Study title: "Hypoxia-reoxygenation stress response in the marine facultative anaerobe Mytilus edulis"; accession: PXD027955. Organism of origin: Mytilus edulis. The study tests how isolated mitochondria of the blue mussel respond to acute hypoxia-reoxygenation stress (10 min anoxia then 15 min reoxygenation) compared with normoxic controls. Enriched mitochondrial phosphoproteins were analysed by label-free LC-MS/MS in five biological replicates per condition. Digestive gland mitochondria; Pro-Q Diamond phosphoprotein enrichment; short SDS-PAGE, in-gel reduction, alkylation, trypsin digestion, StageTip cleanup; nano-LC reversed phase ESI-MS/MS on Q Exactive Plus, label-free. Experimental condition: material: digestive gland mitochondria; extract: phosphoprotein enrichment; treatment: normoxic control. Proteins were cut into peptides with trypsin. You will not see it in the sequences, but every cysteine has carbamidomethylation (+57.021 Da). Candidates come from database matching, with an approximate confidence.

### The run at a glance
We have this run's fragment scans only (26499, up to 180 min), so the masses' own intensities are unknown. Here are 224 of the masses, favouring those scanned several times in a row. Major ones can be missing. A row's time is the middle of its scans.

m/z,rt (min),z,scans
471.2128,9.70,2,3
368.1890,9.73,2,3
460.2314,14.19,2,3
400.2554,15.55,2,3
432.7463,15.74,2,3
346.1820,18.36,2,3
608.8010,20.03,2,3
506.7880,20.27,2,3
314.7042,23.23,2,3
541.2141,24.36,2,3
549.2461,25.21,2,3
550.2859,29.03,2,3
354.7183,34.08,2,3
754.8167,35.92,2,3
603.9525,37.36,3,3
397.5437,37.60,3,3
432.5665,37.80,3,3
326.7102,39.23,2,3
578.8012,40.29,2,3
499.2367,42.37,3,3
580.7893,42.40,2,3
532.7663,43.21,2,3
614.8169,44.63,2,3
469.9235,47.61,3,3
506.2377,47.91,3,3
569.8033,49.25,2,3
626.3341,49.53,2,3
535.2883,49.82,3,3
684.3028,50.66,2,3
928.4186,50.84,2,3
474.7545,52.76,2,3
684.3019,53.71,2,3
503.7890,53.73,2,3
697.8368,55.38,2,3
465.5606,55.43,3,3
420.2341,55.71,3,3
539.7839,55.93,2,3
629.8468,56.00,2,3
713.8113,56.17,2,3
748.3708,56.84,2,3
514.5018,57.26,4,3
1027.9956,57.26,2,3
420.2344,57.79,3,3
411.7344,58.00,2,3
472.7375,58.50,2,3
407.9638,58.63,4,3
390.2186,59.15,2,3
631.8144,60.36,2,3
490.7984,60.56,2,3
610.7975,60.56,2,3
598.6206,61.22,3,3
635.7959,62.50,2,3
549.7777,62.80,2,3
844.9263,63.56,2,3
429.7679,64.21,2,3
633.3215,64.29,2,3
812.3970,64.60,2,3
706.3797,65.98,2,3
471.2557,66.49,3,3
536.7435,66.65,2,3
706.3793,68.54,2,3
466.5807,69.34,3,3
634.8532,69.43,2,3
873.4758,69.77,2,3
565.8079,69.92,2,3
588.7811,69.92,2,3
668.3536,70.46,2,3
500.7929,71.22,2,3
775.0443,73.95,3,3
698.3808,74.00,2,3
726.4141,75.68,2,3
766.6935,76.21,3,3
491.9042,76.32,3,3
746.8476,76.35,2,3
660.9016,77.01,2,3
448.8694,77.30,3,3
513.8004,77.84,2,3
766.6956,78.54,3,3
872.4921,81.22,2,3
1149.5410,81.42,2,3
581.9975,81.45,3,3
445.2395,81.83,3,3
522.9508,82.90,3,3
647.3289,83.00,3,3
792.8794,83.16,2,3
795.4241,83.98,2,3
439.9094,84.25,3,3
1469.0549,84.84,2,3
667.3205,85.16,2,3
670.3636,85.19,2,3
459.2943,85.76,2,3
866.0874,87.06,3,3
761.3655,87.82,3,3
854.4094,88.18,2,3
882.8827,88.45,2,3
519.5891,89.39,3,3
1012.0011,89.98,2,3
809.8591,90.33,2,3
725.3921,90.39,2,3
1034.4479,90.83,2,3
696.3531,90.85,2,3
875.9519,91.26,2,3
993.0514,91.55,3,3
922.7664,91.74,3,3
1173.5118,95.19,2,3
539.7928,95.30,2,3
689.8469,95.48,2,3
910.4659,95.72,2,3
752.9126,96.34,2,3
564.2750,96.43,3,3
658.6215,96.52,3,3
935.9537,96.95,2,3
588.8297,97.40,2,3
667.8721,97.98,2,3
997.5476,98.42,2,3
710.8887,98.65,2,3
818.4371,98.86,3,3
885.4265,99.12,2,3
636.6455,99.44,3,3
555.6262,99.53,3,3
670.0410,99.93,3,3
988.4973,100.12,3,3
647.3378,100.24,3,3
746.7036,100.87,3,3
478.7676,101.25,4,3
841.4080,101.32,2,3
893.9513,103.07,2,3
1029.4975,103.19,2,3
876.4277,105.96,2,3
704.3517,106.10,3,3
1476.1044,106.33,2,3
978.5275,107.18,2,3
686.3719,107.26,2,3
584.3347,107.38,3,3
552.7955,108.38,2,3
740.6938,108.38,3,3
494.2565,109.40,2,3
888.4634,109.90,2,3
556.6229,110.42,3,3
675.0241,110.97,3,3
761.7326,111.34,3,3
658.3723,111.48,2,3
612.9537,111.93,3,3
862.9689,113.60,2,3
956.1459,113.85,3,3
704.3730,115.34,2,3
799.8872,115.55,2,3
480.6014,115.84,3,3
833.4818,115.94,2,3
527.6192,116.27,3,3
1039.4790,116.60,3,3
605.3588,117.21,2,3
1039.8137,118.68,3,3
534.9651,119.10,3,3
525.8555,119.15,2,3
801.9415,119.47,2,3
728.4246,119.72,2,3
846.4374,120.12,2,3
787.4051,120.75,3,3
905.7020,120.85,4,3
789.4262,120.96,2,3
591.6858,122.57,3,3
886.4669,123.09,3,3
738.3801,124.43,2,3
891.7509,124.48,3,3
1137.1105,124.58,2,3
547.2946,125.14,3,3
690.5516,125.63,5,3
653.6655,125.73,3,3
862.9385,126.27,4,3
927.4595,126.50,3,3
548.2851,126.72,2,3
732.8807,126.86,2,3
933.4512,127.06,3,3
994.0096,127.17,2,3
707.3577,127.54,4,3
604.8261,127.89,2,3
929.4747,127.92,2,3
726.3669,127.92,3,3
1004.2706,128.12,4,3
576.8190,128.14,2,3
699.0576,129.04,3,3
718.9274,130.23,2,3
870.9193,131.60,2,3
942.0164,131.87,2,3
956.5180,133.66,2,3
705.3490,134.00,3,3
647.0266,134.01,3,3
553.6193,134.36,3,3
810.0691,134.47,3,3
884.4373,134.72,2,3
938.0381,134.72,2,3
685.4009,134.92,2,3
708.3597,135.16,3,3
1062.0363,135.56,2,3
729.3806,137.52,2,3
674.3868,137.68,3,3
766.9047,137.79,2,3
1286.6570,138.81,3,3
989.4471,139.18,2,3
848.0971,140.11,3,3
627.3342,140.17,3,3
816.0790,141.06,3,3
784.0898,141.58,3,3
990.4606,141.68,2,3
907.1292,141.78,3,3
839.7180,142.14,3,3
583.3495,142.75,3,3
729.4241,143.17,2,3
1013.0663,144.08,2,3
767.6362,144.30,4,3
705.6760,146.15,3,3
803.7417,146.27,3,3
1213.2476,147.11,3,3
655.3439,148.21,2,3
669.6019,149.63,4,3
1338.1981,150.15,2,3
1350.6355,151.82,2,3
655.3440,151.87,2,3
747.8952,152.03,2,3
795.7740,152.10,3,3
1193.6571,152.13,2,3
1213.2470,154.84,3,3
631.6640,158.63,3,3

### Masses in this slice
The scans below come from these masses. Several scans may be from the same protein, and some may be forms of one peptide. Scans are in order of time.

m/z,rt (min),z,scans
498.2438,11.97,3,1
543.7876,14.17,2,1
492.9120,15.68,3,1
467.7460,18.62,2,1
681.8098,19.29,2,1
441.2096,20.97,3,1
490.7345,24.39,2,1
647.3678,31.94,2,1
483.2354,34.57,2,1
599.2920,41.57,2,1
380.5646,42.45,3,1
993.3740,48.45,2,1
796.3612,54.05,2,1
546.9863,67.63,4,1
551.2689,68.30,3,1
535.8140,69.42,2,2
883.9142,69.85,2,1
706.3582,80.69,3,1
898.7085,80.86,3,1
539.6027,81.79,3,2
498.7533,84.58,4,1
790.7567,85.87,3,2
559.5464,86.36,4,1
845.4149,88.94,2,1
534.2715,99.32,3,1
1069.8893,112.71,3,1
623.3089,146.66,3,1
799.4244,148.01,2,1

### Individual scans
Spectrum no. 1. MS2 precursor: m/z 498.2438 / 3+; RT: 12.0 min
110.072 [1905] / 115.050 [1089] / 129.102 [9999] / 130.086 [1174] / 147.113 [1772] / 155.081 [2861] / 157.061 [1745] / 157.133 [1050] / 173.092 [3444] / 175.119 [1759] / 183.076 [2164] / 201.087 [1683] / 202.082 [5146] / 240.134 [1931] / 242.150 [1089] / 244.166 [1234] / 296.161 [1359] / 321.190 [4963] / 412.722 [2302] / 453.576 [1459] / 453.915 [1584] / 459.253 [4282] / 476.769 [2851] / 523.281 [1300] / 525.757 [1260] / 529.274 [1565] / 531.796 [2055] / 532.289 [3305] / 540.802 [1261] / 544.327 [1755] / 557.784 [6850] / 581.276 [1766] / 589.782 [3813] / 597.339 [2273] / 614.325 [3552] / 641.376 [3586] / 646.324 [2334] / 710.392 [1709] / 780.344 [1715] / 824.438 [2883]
Putative peptide: SNLGKEEEM[Oxidation]QRR
Conf.: highly likely, 90%
Alternative assignments: none
Identified fragments: y1 (175.12), y9++ (589.78), y10++ (646.32), b2 (202.08), y9-CH4SO++ (557.78), y9-NH3++ (581.28), y10-CH4SO++ (614.33)

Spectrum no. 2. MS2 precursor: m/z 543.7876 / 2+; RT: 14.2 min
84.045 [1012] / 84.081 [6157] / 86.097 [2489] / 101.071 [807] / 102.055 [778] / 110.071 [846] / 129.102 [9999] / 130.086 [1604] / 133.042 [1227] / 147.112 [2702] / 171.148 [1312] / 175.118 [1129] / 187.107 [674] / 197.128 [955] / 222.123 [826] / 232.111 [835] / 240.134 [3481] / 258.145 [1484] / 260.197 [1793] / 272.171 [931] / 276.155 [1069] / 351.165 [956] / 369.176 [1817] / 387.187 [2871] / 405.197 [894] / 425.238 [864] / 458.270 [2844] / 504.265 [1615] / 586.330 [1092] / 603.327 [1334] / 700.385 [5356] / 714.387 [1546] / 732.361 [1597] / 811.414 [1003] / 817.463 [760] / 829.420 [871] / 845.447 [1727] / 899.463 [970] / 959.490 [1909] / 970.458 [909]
Putative peptide: EKEPVVEEK
Conf.: almost certain, 99%
Alternative assignments: none
Identified fragments: y1 (147.11), y2 (276.16), y3 (405.20), y4 (504.27), y5 (603.33), y6 (700.39), y7 (829.42), b2 (258.15), b3 (387.19), b7 (811.41), y1-H2O (129.10), y1-NH3 (130.09), b2-H2O (240.13), b3-H2O (369.18), a1 (102.06), internal-EPVV (425.24), imm. E-H2O (84.05), imm. K-NH3 (84.08)

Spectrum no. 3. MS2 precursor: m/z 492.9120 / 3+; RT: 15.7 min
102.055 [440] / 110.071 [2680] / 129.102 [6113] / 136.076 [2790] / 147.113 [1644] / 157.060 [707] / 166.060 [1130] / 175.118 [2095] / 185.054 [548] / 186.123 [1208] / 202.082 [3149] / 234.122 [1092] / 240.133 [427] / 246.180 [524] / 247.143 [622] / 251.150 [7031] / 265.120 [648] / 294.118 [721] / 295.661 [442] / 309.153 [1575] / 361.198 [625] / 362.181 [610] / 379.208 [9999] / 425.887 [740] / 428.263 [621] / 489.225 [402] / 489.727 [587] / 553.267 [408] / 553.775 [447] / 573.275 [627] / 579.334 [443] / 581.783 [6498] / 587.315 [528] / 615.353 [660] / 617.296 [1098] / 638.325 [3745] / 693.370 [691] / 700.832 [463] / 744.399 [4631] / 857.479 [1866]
Relative to scan 1, the neutral mass is about 16.00 Da lighter. Shared peaks include that scan's b2 and y1. Moved by the same mass, divided by the ion's charge: scan 1's y9++ to 581.78, y10++ to 638.33.
Putative peptide: SNLGKEEEMQRR
Conf.: almost certain, 99%
Alternative assignments: none
Identified fragments: y1 (175.12), y4++ (295.66), y7++ (489.23), y8++ (553.27), y9++ (581.78), y10++ (638.33), y10+++ (425.89), b2 (202.08), y9-NH3++ (573.28), b2-NH3 (185.05), imm. E (102.06)

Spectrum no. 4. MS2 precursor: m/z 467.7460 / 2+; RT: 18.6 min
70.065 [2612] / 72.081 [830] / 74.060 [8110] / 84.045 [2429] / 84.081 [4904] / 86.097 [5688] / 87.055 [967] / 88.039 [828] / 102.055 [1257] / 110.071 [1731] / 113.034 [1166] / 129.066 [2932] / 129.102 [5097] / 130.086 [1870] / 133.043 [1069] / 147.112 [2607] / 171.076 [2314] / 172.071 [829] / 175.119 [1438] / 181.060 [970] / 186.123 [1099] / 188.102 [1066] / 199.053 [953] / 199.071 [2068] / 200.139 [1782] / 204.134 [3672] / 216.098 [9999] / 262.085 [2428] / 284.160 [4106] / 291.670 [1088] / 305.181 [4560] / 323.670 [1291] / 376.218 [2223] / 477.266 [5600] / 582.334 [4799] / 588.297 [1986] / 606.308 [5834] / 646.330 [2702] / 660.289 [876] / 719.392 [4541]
Putative peptide: TNIETATGK
Conf.: almost certain, 99%
Alternative assignments: none
Identified fragments: y1 (147.11), y2 (204.13), y3 (305.18), y4 (376.22), y5 (477.27), y6 (606.31), y7 (719.39), b2 (216.10), y1-H2O (129.10), y1-NH3 (130.09), y2-H2O (186.12), y6-H2O (588.30), b2-NH3 (199.07), a1 (74.06), a2 (188.10), imm. E-H2O (84.05), imm. K-NH3 (84.08), imm. L/I (86.10), imm. N (87.06), imm. E (102.06)

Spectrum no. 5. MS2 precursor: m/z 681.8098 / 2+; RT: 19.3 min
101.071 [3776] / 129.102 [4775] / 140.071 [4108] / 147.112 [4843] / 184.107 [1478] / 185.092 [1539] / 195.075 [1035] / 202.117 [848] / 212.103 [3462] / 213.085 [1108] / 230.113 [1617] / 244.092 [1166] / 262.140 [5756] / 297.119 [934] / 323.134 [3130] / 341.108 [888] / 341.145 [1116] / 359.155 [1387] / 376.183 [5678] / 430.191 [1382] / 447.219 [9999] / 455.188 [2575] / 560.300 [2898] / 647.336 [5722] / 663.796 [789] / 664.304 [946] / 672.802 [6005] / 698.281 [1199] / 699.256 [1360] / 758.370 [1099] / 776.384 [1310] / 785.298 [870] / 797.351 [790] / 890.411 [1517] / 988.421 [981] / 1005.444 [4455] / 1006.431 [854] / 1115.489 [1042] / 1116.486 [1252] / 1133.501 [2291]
Putative peptide: not identified

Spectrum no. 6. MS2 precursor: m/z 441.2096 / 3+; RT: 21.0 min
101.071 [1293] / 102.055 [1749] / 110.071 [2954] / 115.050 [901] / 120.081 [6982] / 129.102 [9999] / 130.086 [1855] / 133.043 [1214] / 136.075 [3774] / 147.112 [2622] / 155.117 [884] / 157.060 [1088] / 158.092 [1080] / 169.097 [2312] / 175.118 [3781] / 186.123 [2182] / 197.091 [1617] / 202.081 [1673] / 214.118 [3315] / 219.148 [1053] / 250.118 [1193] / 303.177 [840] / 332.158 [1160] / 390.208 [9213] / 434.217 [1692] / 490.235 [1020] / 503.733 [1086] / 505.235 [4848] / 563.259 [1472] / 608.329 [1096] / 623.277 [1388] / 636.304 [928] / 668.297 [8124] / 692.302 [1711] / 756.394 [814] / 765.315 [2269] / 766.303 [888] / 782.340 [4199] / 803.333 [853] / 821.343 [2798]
Putative peptide: SNLGKEEEMQR at M+1
Conf.: highly likely, 90%
Alternative assignments: none
Identified fragments: y1 (175.12), y2 (303.18), y3 (434.22), y4 (563.26), y5 (692.30), y6 (821.34), y8++ (503.73), b2 (202.08), y1-NH3 (158.09), y6-H2O (803.33), imm. Q (101.07), imm. E (102.06)

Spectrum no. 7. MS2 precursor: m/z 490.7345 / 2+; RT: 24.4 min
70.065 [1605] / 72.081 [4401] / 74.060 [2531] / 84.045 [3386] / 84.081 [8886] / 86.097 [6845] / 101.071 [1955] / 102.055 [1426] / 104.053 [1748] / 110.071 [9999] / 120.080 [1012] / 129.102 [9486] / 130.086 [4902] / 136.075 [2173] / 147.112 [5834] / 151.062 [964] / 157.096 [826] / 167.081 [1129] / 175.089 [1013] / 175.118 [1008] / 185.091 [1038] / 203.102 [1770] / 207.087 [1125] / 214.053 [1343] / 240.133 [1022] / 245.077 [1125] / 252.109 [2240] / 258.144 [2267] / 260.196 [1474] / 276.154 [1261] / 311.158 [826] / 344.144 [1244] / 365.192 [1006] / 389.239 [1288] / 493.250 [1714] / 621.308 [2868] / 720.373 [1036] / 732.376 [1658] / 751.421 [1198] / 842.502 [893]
Putative peptide: TM[Oxidation]DEVIEK
Conf.: almost certain, 99%
Alternative assignments: none
Identified fragments: y1 (147.11), y2 (276.15), y3 (389.24), y6 (732.38), y1-H2O (129.10), y1-NH3 (130.09), y2-H2O (258.14), b2-CH4SO (185.09), a1 (74.06), internal-DEV (344.14), imm. V (72.08), imm. E-H2O (84.05), imm. K-NH3 (84.08), imm. L/I (86.10), imm. E (102.06), imm. M (104.05)

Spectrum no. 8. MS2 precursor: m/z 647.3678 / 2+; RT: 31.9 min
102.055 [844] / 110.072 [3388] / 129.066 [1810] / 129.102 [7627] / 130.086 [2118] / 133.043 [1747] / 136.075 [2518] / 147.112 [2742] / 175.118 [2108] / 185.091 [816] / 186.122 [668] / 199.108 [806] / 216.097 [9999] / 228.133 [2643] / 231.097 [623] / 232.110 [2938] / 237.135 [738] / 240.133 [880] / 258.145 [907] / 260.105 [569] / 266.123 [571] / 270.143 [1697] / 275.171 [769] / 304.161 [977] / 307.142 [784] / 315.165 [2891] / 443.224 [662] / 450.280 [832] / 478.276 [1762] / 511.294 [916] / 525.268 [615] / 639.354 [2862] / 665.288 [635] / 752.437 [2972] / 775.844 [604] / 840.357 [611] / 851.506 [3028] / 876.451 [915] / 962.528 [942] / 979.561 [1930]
Putative peptide: TNVQVIGAHVQK
Conf.: almost certain, 99%
Alternative assignments: none
Identified fragments: y1 (147.11), y2 (275.17), y4 (511.29), y6 (639.35), y7 (752.44), y8 (851.51), y9 (979.56), b2 (216.10), b3 (315.17), b4 (443.22), y1-H2O (129.10), y1-NH3 (130.09), y2-NH3 (258.15), y9-NH3 (962.53), b5-NH3 (525.27), internal-GA (129.07), internal-VQ (228.13), internal-HV (237.14), internal-GAH (266.12), imm. H (110.07)

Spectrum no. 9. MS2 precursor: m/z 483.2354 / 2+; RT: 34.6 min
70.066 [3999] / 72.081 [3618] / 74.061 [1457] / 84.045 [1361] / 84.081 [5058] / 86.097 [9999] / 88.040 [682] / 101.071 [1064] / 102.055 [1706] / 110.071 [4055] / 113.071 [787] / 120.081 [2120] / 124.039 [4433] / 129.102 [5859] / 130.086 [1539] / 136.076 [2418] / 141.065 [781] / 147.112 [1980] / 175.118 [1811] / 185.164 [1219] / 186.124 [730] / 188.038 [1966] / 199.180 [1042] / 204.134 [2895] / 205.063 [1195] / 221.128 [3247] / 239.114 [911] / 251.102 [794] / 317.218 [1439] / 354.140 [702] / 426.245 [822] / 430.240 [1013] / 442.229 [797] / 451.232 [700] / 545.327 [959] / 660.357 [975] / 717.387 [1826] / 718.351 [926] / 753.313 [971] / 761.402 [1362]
Putative peptide: GM[Oxidation]TDVELGK
Conf.: almost certain, 99%
Alternative assignments: none
Identified fragments: y1 (147.11), y2 (204.13), y3 (317.22), y5 (545.33), y6 (660.36), y7 (761.40), b2 (205.06), y1-H2O (129.10), y1-NH3 (130.09), y2-H2O (186.12), b2-CH4SO (141.07), prec-CH4SO++ (451.23), imm. V (72.08), imm. T (74.06), imm. E-H2O (84.05), imm. K-NH3 (84.08), imm. L/I (86.10), imm. D (88.04), imm. E (102.06)

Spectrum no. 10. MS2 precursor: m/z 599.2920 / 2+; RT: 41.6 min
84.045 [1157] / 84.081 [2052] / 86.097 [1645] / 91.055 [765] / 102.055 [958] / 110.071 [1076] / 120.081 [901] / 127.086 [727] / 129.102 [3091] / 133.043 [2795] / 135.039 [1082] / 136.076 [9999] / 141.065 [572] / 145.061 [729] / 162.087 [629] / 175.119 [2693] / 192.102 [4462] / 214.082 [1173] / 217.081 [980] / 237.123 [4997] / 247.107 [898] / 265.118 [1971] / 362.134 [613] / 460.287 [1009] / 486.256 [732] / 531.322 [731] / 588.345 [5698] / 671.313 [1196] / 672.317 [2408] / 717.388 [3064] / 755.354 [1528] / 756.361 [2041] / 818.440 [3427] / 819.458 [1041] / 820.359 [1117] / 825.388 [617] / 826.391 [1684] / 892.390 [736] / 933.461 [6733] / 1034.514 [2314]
Putative peptide: YTDTEGATALR
Conf.: almost certain, 99%
Alternative assignments: none
Identified fragments: y1 (175.12), y4 (460.29), y5 (531.32), y6 (588.35), y7 (717.39), y8 (818.44), y9 (933.46), y10 (1034.51), b2 (265.12), b2-H2O (247.11), b3-H2O (362.13), a2 (237.12), internal-TD (217.08), imm. E-H2O (84.05), imm. L/I (86.10), imm. E (102.06), imm. Y (136.08)

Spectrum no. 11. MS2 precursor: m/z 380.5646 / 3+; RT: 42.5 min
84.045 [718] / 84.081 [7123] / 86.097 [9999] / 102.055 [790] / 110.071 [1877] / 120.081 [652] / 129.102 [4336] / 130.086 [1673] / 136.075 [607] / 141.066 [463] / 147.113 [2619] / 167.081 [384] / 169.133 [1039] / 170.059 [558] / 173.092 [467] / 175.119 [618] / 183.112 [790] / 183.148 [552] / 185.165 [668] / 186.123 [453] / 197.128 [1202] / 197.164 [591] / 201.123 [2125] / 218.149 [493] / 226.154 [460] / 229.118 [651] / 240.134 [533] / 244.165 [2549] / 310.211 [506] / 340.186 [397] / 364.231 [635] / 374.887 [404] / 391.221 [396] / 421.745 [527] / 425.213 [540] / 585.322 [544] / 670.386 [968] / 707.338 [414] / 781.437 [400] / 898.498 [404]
Putative peptide: KIDISSHLVK
Conf.: highly likely, 90%
Alternative assignments: none
Identified fragments: y1 (147.11), y6 (670.39), y8 (898.50), b7++ (391.22), y1-H2O (129.10), y1-NH3 (130.09), b3-NH3 (340.19), prec-NH3+++ (374.89), internal-ISSH (425.21), imm. K-NH3 (84.08), imm. L/I (86.10), imm. H (110.07)

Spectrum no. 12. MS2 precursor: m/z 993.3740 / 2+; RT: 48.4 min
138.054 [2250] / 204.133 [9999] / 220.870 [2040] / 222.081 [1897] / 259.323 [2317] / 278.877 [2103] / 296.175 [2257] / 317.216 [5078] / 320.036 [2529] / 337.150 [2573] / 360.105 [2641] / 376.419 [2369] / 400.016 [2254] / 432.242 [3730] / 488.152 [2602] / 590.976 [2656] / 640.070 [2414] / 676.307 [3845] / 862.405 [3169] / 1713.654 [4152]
Putative peptide: DDEGDTSDSSDNEDKDNK
Conf.: about even, 60%
Alternative assignments: none
Identified fragments: y7 (862.41), b3 (360.11)

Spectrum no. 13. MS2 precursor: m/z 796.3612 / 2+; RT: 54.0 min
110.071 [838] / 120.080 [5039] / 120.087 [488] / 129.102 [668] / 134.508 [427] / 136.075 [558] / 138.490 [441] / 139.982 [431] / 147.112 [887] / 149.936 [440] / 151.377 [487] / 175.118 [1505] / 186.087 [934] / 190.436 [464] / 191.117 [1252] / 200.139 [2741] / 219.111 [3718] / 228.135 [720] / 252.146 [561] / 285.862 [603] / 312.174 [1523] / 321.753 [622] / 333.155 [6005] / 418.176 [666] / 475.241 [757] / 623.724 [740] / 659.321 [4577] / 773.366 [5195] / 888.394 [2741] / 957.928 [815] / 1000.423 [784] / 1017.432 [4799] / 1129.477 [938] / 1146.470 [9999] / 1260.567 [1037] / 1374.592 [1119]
Putative peptide: FANIEEDNPSYHR
Conf.: almost certain, 99%
Alternative assignments: none
Identified fragments: y1 (175.12), y2 (312.17), y3 (475.24), y5 (659.32), y6 (773.37), y7 (888.39), y8 (1017.43), y9 (1146.47), b2 (219.11), b3 (333.16), y8-NH3 (1000.42), a2 (191.12), internal-AN (186.09), internal-NI-CO (200.14), internal-NI (228.14), imm. H (110.07), imm. F (120.08), imm. Y (136.08)

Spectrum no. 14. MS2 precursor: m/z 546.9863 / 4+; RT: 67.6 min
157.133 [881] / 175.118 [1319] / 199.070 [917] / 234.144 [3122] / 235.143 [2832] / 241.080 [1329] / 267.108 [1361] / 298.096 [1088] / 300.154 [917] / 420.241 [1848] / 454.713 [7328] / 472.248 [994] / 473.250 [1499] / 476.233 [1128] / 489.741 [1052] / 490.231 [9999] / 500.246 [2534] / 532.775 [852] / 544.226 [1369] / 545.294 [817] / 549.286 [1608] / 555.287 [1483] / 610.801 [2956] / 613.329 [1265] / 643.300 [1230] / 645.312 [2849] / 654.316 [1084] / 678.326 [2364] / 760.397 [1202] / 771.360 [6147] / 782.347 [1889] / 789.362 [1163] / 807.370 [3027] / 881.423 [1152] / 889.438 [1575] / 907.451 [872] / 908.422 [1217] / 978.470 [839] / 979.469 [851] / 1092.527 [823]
Putative peptide: YVCHEM[Oxidation]CEGLEFLHESK at M+1
Conf.: highly likely, 90%
Alternative assignments: none
Identified fragments: y2 (234.14), y4 (500.25), y5 (613.33), y6 (760.40), y7 (889.44), a2 (235.14)

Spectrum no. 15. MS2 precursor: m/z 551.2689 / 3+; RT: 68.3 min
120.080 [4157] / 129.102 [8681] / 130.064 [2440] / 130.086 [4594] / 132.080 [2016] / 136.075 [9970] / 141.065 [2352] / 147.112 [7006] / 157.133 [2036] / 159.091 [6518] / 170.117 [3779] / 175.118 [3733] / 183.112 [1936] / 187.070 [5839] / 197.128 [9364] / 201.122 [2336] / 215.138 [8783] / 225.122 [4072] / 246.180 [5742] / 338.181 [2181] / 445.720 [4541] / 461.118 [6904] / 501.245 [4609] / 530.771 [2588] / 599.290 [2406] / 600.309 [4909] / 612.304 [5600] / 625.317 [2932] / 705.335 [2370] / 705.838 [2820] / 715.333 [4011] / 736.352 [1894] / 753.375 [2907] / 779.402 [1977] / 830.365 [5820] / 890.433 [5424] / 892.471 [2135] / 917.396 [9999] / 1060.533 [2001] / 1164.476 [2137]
Putative peptide: ELGEYGLHQYSEVK
Conf.: almost certain, 99%
Alternative assignments: none
Identified fragments: y1 (147.11), y2 (246.18), y5 (625.32), y6 (753.38), y7 (890.43), y7++ (445.72), y9 (1060.53), y9++ (530.77), y10++ (612.30), y12++ (705.34), y1-H2O (129.10), y1-NH3 (130.09), y6-NH3 (736.35), b2-H2O (225.12), a2 (215.14), internal-GE (187.07), imm. Y (136.08), y12++ isotope (705.84)

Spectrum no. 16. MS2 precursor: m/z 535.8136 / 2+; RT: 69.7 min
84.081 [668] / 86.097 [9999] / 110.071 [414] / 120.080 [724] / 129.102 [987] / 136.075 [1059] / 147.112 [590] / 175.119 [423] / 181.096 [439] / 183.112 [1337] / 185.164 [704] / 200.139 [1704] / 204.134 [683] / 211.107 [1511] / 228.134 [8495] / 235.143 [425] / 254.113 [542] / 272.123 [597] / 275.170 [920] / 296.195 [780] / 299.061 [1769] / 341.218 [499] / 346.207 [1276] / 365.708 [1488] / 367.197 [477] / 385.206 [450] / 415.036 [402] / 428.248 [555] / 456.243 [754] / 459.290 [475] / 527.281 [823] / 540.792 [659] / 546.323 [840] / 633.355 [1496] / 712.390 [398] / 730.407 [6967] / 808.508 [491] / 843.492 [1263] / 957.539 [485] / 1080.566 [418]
Putative peptide: INLPSSLAAGK
Conf.: almost certain, 99%
Alternative assignments: none
Identified fragments: y1 (147.11), y2 (204.13), y3 (275.17), y4 (346.21), y5 (459.29), y6 (546.32), y7 (633.36), y8 (730.41), y8++ (365.71), y9 (843.49), y10 (957.54), b2 (228.13), b3 (341.22), y1-H2O (129.10), b2-NH3 (211.11), a2 (200.14), internal-PSS-H2O (254.11), internal-PSS (272.12), internal-LPSS (385.21), internal-PSSLA (456.24), internal-PSSLAA (527.28), imm. K-NH3 (84.08), imm. L/I (86.10)

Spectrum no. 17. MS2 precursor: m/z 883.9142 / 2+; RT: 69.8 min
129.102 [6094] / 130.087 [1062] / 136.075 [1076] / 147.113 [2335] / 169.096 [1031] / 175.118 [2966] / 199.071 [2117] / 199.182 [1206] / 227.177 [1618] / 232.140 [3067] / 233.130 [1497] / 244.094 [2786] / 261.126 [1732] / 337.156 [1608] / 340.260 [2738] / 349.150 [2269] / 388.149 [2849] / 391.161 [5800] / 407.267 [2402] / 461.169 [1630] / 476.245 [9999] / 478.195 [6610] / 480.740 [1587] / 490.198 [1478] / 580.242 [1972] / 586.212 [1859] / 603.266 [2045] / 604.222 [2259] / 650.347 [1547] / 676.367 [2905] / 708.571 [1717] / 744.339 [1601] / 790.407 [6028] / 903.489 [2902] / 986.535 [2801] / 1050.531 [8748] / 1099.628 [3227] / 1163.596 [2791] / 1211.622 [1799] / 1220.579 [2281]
Putative peptide: DTSGNEIM[Oxidation]INSISNQK
Conf.: highly likely, 90%
Alternative assignments: none
Identified fragments: y1 (147.11), y4 (476.25), y6 (676.37), y7 (790.41), y8 (903.49), y9 (1050.53), y10 (1163.60), b6 (604.22), y1-H2O (129.10), y1-NH3 (130.09), b2-H2O (199.07), b6-H2O (586.21), internal-SGNE (388.15)

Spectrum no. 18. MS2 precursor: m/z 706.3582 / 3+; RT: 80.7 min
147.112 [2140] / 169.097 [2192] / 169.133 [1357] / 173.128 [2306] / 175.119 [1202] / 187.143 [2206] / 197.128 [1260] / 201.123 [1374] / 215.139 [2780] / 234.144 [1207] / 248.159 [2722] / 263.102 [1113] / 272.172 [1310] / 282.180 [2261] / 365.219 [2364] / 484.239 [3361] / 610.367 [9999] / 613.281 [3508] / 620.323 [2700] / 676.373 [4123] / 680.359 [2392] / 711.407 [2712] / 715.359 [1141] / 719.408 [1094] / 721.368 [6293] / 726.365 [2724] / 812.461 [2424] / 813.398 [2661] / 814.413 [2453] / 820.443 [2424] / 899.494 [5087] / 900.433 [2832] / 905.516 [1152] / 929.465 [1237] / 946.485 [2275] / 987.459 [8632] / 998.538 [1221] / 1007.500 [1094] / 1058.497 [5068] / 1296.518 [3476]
Putative peptide: ITSQTTTVNLASSSIESYSK
Conf.: almost certain, 99%
Alternative assignments: none
Identified fragments: y1 (147.11), y2 (234.14), y4 (484.24), y5 (613.28), y6 (726.37), y7 (813.40), y8 (900.43), y9 (987.46), y10 (1058.50), b2 (215.14), b9 (946.49), b2-H2O (197.13), b7-H2O (715.36), a2 (187.14)

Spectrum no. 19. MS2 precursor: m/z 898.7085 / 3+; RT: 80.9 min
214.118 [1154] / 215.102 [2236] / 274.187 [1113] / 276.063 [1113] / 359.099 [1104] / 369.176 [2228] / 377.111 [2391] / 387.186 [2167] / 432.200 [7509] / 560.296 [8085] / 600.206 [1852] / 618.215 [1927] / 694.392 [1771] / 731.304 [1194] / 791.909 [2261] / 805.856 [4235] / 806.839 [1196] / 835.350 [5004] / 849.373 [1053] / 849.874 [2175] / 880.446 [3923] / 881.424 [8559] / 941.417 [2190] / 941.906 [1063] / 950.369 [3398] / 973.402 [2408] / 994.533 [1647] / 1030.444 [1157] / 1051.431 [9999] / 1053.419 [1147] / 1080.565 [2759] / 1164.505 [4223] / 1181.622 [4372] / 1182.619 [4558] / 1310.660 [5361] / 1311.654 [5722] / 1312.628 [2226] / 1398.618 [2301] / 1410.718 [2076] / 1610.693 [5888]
Putative peptide: TGTCDTIM[Oxidation]TSPDSFITDCDKPCR
Conf.: highly likely, 90%
Alternative assignments: none
Identified fragments: y3 (432.20), y4 (560.30), y6 (835.35), y7 (950.37), y8 (1051.43), y9 (1164.51), y11 (1398.62), y13 (1610.69), y13++ (805.86), y14++ (849.37), y16++ (973.40), b6-H2O (618.22), b7-H2O (731.30), internal-CD (276.06), internal-TCD-H2O (359.10), internal-TCD (377.11)
Likely also present: VDATVETSLGEKYEVR, charge 2, m/z 898.46; its peaks: b2 (215.10), y2 (274.19), b4 (387.19), y7 (880.45), y9 (1080.57), y11 (1310.66)

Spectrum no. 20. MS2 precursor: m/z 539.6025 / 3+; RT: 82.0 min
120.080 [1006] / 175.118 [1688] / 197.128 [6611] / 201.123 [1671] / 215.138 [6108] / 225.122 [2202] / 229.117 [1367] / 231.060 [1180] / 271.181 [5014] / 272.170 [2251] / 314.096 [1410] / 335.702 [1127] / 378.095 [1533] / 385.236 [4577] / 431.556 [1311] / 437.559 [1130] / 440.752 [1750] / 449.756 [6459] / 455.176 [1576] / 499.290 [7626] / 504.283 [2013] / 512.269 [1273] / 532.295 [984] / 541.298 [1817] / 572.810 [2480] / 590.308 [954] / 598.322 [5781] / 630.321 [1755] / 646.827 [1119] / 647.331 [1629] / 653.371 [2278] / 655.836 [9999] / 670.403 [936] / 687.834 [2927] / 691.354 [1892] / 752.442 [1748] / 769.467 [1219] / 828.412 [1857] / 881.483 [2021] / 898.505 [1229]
Putative peptide: ELDDM[Oxidation]VEVELRPR
Conf.: almost certain, 99%
Alternative assignments: none
Identified fragments: y1 (175.12), y2 (272.17), y4++ (271.18), y5 (670.40), y5++ (335.70), y6 (769.47), y6++ (385.24), y7 (898.51), y7++ (449.76), y8++ (499.29), y9++ (572.81), y10++ (630.32), y11++ (687.83), y5-NH3 (653.37), y6-NH3 (752.44), y7-NH3 (881.48), y7-H2O++ (440.75), y10-CH4SO++ (598.32), y11-CH4SO++ (655.84), b2-H2O (225.12), b4-H2O (455.18), a2 (215.14), internal-LD-CO (201.12), internal-LD (229.12), internal-DD (231.06), internal-DDM[Oxidation] (378.10)

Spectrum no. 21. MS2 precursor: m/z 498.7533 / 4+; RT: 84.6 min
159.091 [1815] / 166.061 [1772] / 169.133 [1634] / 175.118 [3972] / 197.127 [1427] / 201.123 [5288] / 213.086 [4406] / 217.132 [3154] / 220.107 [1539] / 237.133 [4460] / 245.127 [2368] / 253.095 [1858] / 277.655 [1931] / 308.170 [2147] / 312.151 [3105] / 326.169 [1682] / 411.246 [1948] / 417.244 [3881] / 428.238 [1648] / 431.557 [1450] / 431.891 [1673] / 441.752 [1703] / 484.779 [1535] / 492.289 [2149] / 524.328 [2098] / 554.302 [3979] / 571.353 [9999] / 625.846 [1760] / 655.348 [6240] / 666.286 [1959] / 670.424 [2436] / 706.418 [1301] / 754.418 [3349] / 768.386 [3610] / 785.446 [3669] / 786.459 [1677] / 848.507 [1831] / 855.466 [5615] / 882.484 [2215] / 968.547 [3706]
Putative peptide: VHAENN[Deamidated]NPFLTVTHLER
Conf.: about even, 55%
Alternative assignments: VHAEN[Deamidated]NNPFLTVTHLER [less likely, 35%]; VHAENNN[Deamidated]PFLTVTHLER [less likely, 5%]
Identified fragments for the first candidate: y1 (175.12), y3 (417.24), y4 (554.30), y4++ (277.66), y5 (655.35), y6 (754.42), y7 (855.47), y7++ (428.24), y8 (968.55), y8++ (484.78), b2 (237.13), b3 (308.17), b6 (666.29)

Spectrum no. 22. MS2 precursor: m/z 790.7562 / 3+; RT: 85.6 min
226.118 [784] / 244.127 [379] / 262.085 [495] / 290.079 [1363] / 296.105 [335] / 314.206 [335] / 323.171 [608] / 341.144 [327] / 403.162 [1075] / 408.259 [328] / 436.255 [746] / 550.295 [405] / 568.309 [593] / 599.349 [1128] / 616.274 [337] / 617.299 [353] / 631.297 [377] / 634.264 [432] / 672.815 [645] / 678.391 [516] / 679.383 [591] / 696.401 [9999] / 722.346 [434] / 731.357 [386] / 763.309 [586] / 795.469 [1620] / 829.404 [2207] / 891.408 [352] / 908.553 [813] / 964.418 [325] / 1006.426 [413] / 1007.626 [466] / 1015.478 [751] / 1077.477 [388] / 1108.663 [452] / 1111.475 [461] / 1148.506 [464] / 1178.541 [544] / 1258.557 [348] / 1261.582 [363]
Putative peptide: no reliable match

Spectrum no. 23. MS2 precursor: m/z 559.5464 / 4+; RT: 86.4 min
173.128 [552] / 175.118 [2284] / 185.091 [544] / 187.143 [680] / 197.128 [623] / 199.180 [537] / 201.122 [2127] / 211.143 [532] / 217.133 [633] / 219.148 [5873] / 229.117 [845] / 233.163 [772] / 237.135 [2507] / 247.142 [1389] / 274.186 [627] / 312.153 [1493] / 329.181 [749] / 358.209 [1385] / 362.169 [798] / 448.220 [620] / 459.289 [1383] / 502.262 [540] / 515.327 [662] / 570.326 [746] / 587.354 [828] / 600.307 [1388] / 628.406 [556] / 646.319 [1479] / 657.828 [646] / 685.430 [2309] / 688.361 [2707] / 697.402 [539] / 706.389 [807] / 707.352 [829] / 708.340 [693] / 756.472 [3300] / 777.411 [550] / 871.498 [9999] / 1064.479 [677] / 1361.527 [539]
Putative peptide: VHLDIQVGEHAVDYAQIQAK at M+1
Conf.: highly likely, 90%
Alternative assignments: none
Identified fragments: y4 (459.29), y5 (587.35), b2 (237.14), b6 (706.39), b11++ (600.31), b13++ (707.35), y2-NH3 (201.12), y3-NH3 (329.18), y5-NH3 (570.33)

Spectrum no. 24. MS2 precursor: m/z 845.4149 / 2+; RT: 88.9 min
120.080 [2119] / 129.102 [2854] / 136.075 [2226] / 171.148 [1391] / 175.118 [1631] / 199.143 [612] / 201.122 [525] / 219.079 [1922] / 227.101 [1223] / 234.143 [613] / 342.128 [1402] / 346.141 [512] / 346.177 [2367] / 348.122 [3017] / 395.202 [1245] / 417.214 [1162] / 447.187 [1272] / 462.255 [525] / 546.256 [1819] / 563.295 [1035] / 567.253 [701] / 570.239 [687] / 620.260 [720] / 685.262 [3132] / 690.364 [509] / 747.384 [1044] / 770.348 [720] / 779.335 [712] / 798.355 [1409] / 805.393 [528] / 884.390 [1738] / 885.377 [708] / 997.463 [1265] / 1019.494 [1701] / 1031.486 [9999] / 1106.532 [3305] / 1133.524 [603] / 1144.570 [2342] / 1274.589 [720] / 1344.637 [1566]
Putative peptide: VVM[Oxidation]AEIPEDVEDISK
Conf.: almost certain, 99%
Alternative assignments: none
Identified fragments: y2 (234.14), y4 (462.26), y6 (690.36), y7 (805.39), y9 (1031.49), y10 (1144.57), y12 (1344.64), b2 (199.14), b3 (346.18), b4 (417.21), b5 (546.26), y1-H2O (129.10), a2 (171.15), internal-PED (342.13), internal-M[Oxidation]AE (348.12), internal-VM[Oxidation]AE (447.19), internal-PEDVE (570.24), internal-PEDVED (685.26)

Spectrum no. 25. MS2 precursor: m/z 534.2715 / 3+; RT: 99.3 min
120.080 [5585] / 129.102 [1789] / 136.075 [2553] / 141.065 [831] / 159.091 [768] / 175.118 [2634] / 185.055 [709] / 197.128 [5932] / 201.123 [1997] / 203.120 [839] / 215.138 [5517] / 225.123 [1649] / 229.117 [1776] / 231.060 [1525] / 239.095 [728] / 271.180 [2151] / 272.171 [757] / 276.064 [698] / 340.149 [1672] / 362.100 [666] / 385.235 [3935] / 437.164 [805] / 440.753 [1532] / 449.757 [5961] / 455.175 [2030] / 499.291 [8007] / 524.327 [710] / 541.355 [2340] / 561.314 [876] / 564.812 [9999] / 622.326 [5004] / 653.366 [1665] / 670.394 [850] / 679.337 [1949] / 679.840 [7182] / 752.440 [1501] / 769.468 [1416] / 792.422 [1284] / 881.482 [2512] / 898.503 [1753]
Against scan 20, this peptide measures about 15.99 Da lighter. Recurring here: that scan's y2, y4++, y5, y6, y6++, y7, y7++ and y8++. Shifted by that mass, divided by the ion's charge: scan 20's y9++ to 564.81, y10++ to 622.33, y11++ to 679.84.
Putative peptide: ELDDMVEVELRPR
Conf.: almost certain, 99%
Alternative assignments: none
Identified fragments: y1 (175.12), y2 (272.17), y4 (541.36), y4++ (271.18), y5 (670.39), y6 (769.47), y6++ (385.24), y7 (898.50), y7++ (449.76), y8++ (499.29), y9++ (564.81), y10++ (622.33), y11++ (679.84), y4-NH3 (524.33), y5-NH3 (653.37), y6-NH3 (752.44), y7-NH3 (881.48), y7-H2O++ (440.75), b2-H2O (225.12), b3-H2O (340.15), b4-H2O (455.18), a2 (215.14), internal-LD-CO (201.12), internal-LD (229.12), internal-DD (231.06), internal-DDM (362.10)

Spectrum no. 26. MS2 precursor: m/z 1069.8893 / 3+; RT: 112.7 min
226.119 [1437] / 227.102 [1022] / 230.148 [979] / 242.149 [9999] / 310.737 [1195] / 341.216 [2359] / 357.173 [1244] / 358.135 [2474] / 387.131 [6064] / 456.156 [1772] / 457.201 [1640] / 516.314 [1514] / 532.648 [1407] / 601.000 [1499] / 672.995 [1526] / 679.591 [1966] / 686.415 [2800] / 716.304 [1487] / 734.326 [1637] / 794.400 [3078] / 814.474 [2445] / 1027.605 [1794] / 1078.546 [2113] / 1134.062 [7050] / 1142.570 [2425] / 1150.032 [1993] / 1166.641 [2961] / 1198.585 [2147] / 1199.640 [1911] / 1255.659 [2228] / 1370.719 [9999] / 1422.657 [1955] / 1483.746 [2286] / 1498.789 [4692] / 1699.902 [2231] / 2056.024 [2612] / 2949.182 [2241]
Putative peptide: IQVNDQIIQVDN[Deamidated]QSLQGFTNHQAVEVLR
Conf.: about even, 55%
Alternative assignments: IQVNDQIIQVDNQ[Deamidated]SLQGFTNHQAVEVLR [less likely, 15%]; IQVNDQIIQ[Deamidated]VDNQSLQGFTNHQAVEVLR [less likely, 10%]
Identified fragments for the first candidate: y4 (516.31), y6 (686.42), y7 (814.47), y10 (1166.64), y12 (1370.72), y13 (1498.79), y19++ (1078.55), y20++ (1142.57), y22++ (1255.66), y26++ (1483.75), b2 (242.15), b3 (341.22), y20-NH3++ (1134.06), b7-NH3 (794.40), internal-NDQ (358.14)

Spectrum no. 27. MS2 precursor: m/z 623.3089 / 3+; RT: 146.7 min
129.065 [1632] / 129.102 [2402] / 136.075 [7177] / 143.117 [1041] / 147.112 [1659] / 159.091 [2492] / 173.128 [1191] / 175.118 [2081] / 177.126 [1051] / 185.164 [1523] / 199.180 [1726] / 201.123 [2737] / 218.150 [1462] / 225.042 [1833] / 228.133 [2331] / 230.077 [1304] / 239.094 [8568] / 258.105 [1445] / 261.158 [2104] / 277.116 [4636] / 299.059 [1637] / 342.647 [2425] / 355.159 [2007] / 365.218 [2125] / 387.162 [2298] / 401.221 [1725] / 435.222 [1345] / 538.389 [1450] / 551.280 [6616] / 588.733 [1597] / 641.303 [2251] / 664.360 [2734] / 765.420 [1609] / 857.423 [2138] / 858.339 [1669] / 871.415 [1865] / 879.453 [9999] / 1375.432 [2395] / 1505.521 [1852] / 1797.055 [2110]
Putative peptide: EQFEDNIINTIGEFAK
Conf.: almost certain, 99%
Alternative assignments: none
Identified fragments: y1 (147.11), y2 (218.15), y3 (365.22), y5 (551.28), y6 (664.36), y7 (765.42), y8 (879.45), b2 (258.11), y1-H2O (129.10), y2-NH3 (201.12), b3-H2O (387.16)

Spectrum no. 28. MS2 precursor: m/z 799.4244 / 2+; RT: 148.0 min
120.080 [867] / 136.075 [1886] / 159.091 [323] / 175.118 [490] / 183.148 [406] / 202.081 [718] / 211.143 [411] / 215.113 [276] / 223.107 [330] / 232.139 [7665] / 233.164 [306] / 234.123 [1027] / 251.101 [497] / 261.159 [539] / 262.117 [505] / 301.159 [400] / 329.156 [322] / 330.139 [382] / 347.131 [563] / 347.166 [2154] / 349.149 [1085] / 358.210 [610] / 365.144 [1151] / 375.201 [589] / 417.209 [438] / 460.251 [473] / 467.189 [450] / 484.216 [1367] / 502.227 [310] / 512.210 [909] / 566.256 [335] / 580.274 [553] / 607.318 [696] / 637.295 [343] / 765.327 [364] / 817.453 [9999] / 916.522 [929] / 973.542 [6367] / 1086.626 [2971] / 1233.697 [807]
Putative peptide: no reliable match

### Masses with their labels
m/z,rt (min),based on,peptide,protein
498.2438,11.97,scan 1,SNLGKEEEM[Oxidation]QRR,SLK (A0A8S3U181)
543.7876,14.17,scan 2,EKEPVVEEK,SLK (A0A8S3U181)
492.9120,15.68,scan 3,SNLGKEEEMQRR,SLK (A0A8S3U181)
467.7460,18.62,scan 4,TNIETATGK,PLIN2 (A0A8S3UGE5)
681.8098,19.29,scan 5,not assigned,-
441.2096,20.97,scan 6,SNLGKEEEMQR at M+1,SLK (A0A8S3U181)
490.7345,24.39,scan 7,TM[Oxidation]DEVIEK,Omega-crystallin (A0A8S3UK90)
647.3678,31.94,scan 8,TNVQVIGAHVQK,VWFA domain-containing protein (A0A8S3QKY7)
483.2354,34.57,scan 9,GM[Oxidation]TDVELGK,FGD4 (A0A8S3QAB0)
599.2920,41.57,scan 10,YTDTEGATALR,VWFA domain-containing protein (A0A8S3QKY7)
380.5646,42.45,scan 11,KIDISSHLVK,Dolichyl-diphosphooligosaccharide--protein glycosyltransferase subunit 1 (A0A8S3R481)
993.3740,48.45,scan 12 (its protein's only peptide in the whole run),DDEGDTSDSSDNEDKDNK (uncertain),"MRD1 (A0A8S3TJK8), if the peptide is right (rests on one peptide)"
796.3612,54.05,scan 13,FANIEEDNPSYHR,EFR3 (A0A8S3TLF2)
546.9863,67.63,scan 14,YVCHEM[Oxidation]CEGLEFLHESK at M+1,SLK (A0A8S3U181)
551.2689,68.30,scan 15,ELGEYGLHQYSEVK,Omega-crystallin (A0A8S3UK90)
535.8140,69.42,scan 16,INLPSSLAAGK,Dolichyl-diphosphooligosaccharide--protein glycosyltransferase subunit 1 (A0A8S3R481)
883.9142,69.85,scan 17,DTSGNEIM[Oxidation]INSISNQK,SLK (A0A8S3U181)
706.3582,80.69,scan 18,ITSQTTTVNLASSSIESYSK,Dolichyl-diphosphooligosaccharide--protein glycosyltransferase subunit 1 (A0A8S3R481)
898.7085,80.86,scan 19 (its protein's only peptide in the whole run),TGTCDTIM[Oxidation]TSPDSFITDCDKPCR,CTBS (A0A8S3UMP0) (rests on one peptide)
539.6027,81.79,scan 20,ELDDM[Oxidation]VEVELRPR,Dolichyl-diphosphooligosaccharide--protein glycosyltransferase subunit 1 (A0A8S3R481)
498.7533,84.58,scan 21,VHAENN[Deamidated]NPFLTVTHLER (site uncertain),Dolichyl-diphosphooligosaccharide--protein glycosyltransferase subunit 1 (A0A8S3R481)
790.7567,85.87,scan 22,not assigned,-
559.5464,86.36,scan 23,VHLDIQVGEHAVDYAQIQAK at M+1,TMED4_9_11 (A0A8S3TF10)
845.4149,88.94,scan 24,VVM[Oxidation]AEIPEDVEDISK,FGD4 (A0A8S3QAB0)
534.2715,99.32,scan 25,ELDDMVEVELRPR,Dolichyl-diphosphooligosaccharide--protein glycosyltransferase subunit 1 (A0A8S3R481)
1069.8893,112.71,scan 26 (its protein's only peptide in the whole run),IQVNDQIIQVDN[Deamidated]QSLQGFTNHQAVEVLR (uncertain),"MPDZ (A0A8S3QUQ3), if the peptide is right (rests on one peptide)"
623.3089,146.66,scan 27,EQFEDNIINTIGEFAK,EFR3 (A0A8S3TLF2)
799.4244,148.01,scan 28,not assigned,-

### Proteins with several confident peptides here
- Scans 1, 2, 3, 6, 14 and 17: 5 peptides of SLK (MEDL_49682, A0A8S3U181). These scans cover residues 140-156, 417-425, 717-732 and 1057-1068 of its 1788 residues.
- Scans 7 and 15: 2 peptides of Omega-crystallin (MEDL_55966, A0A8S3UK90). These scans cover residues 415-422 and 479-492 of its 502 residues.
- Scans 8 and 10: 2 peptides of VWFA domain-containing protein (MEDL_12135, A0A8S3QKY7). These scans cover residues 624-634 and 653-664 of its 814 residues.
- Scans 9 and 24: 2 peptides of FGD4 (MEDL_8697, A0A8S3QAB0). These scans cover residues 909-917 and 1084-1098 of its 1121 residues.
- Scans 11, 16, 18, 20, 21 and 25: 5 peptides of Dolichyl-diphosphooligosaccharide--protein glycosyltransferase subunit 1 (MEDL_18296, A0A8S3R481). These scans cover residues 594-603, 665-675, 703-722, 752-768 and 842-854 of its 1088 residues.
- Scans 13 and 27: 2 peptides of EFR3 (MEDL_44785, A0A8S3TLF2). These scans cover residues 124-136 and 379-394 of its 711 residues.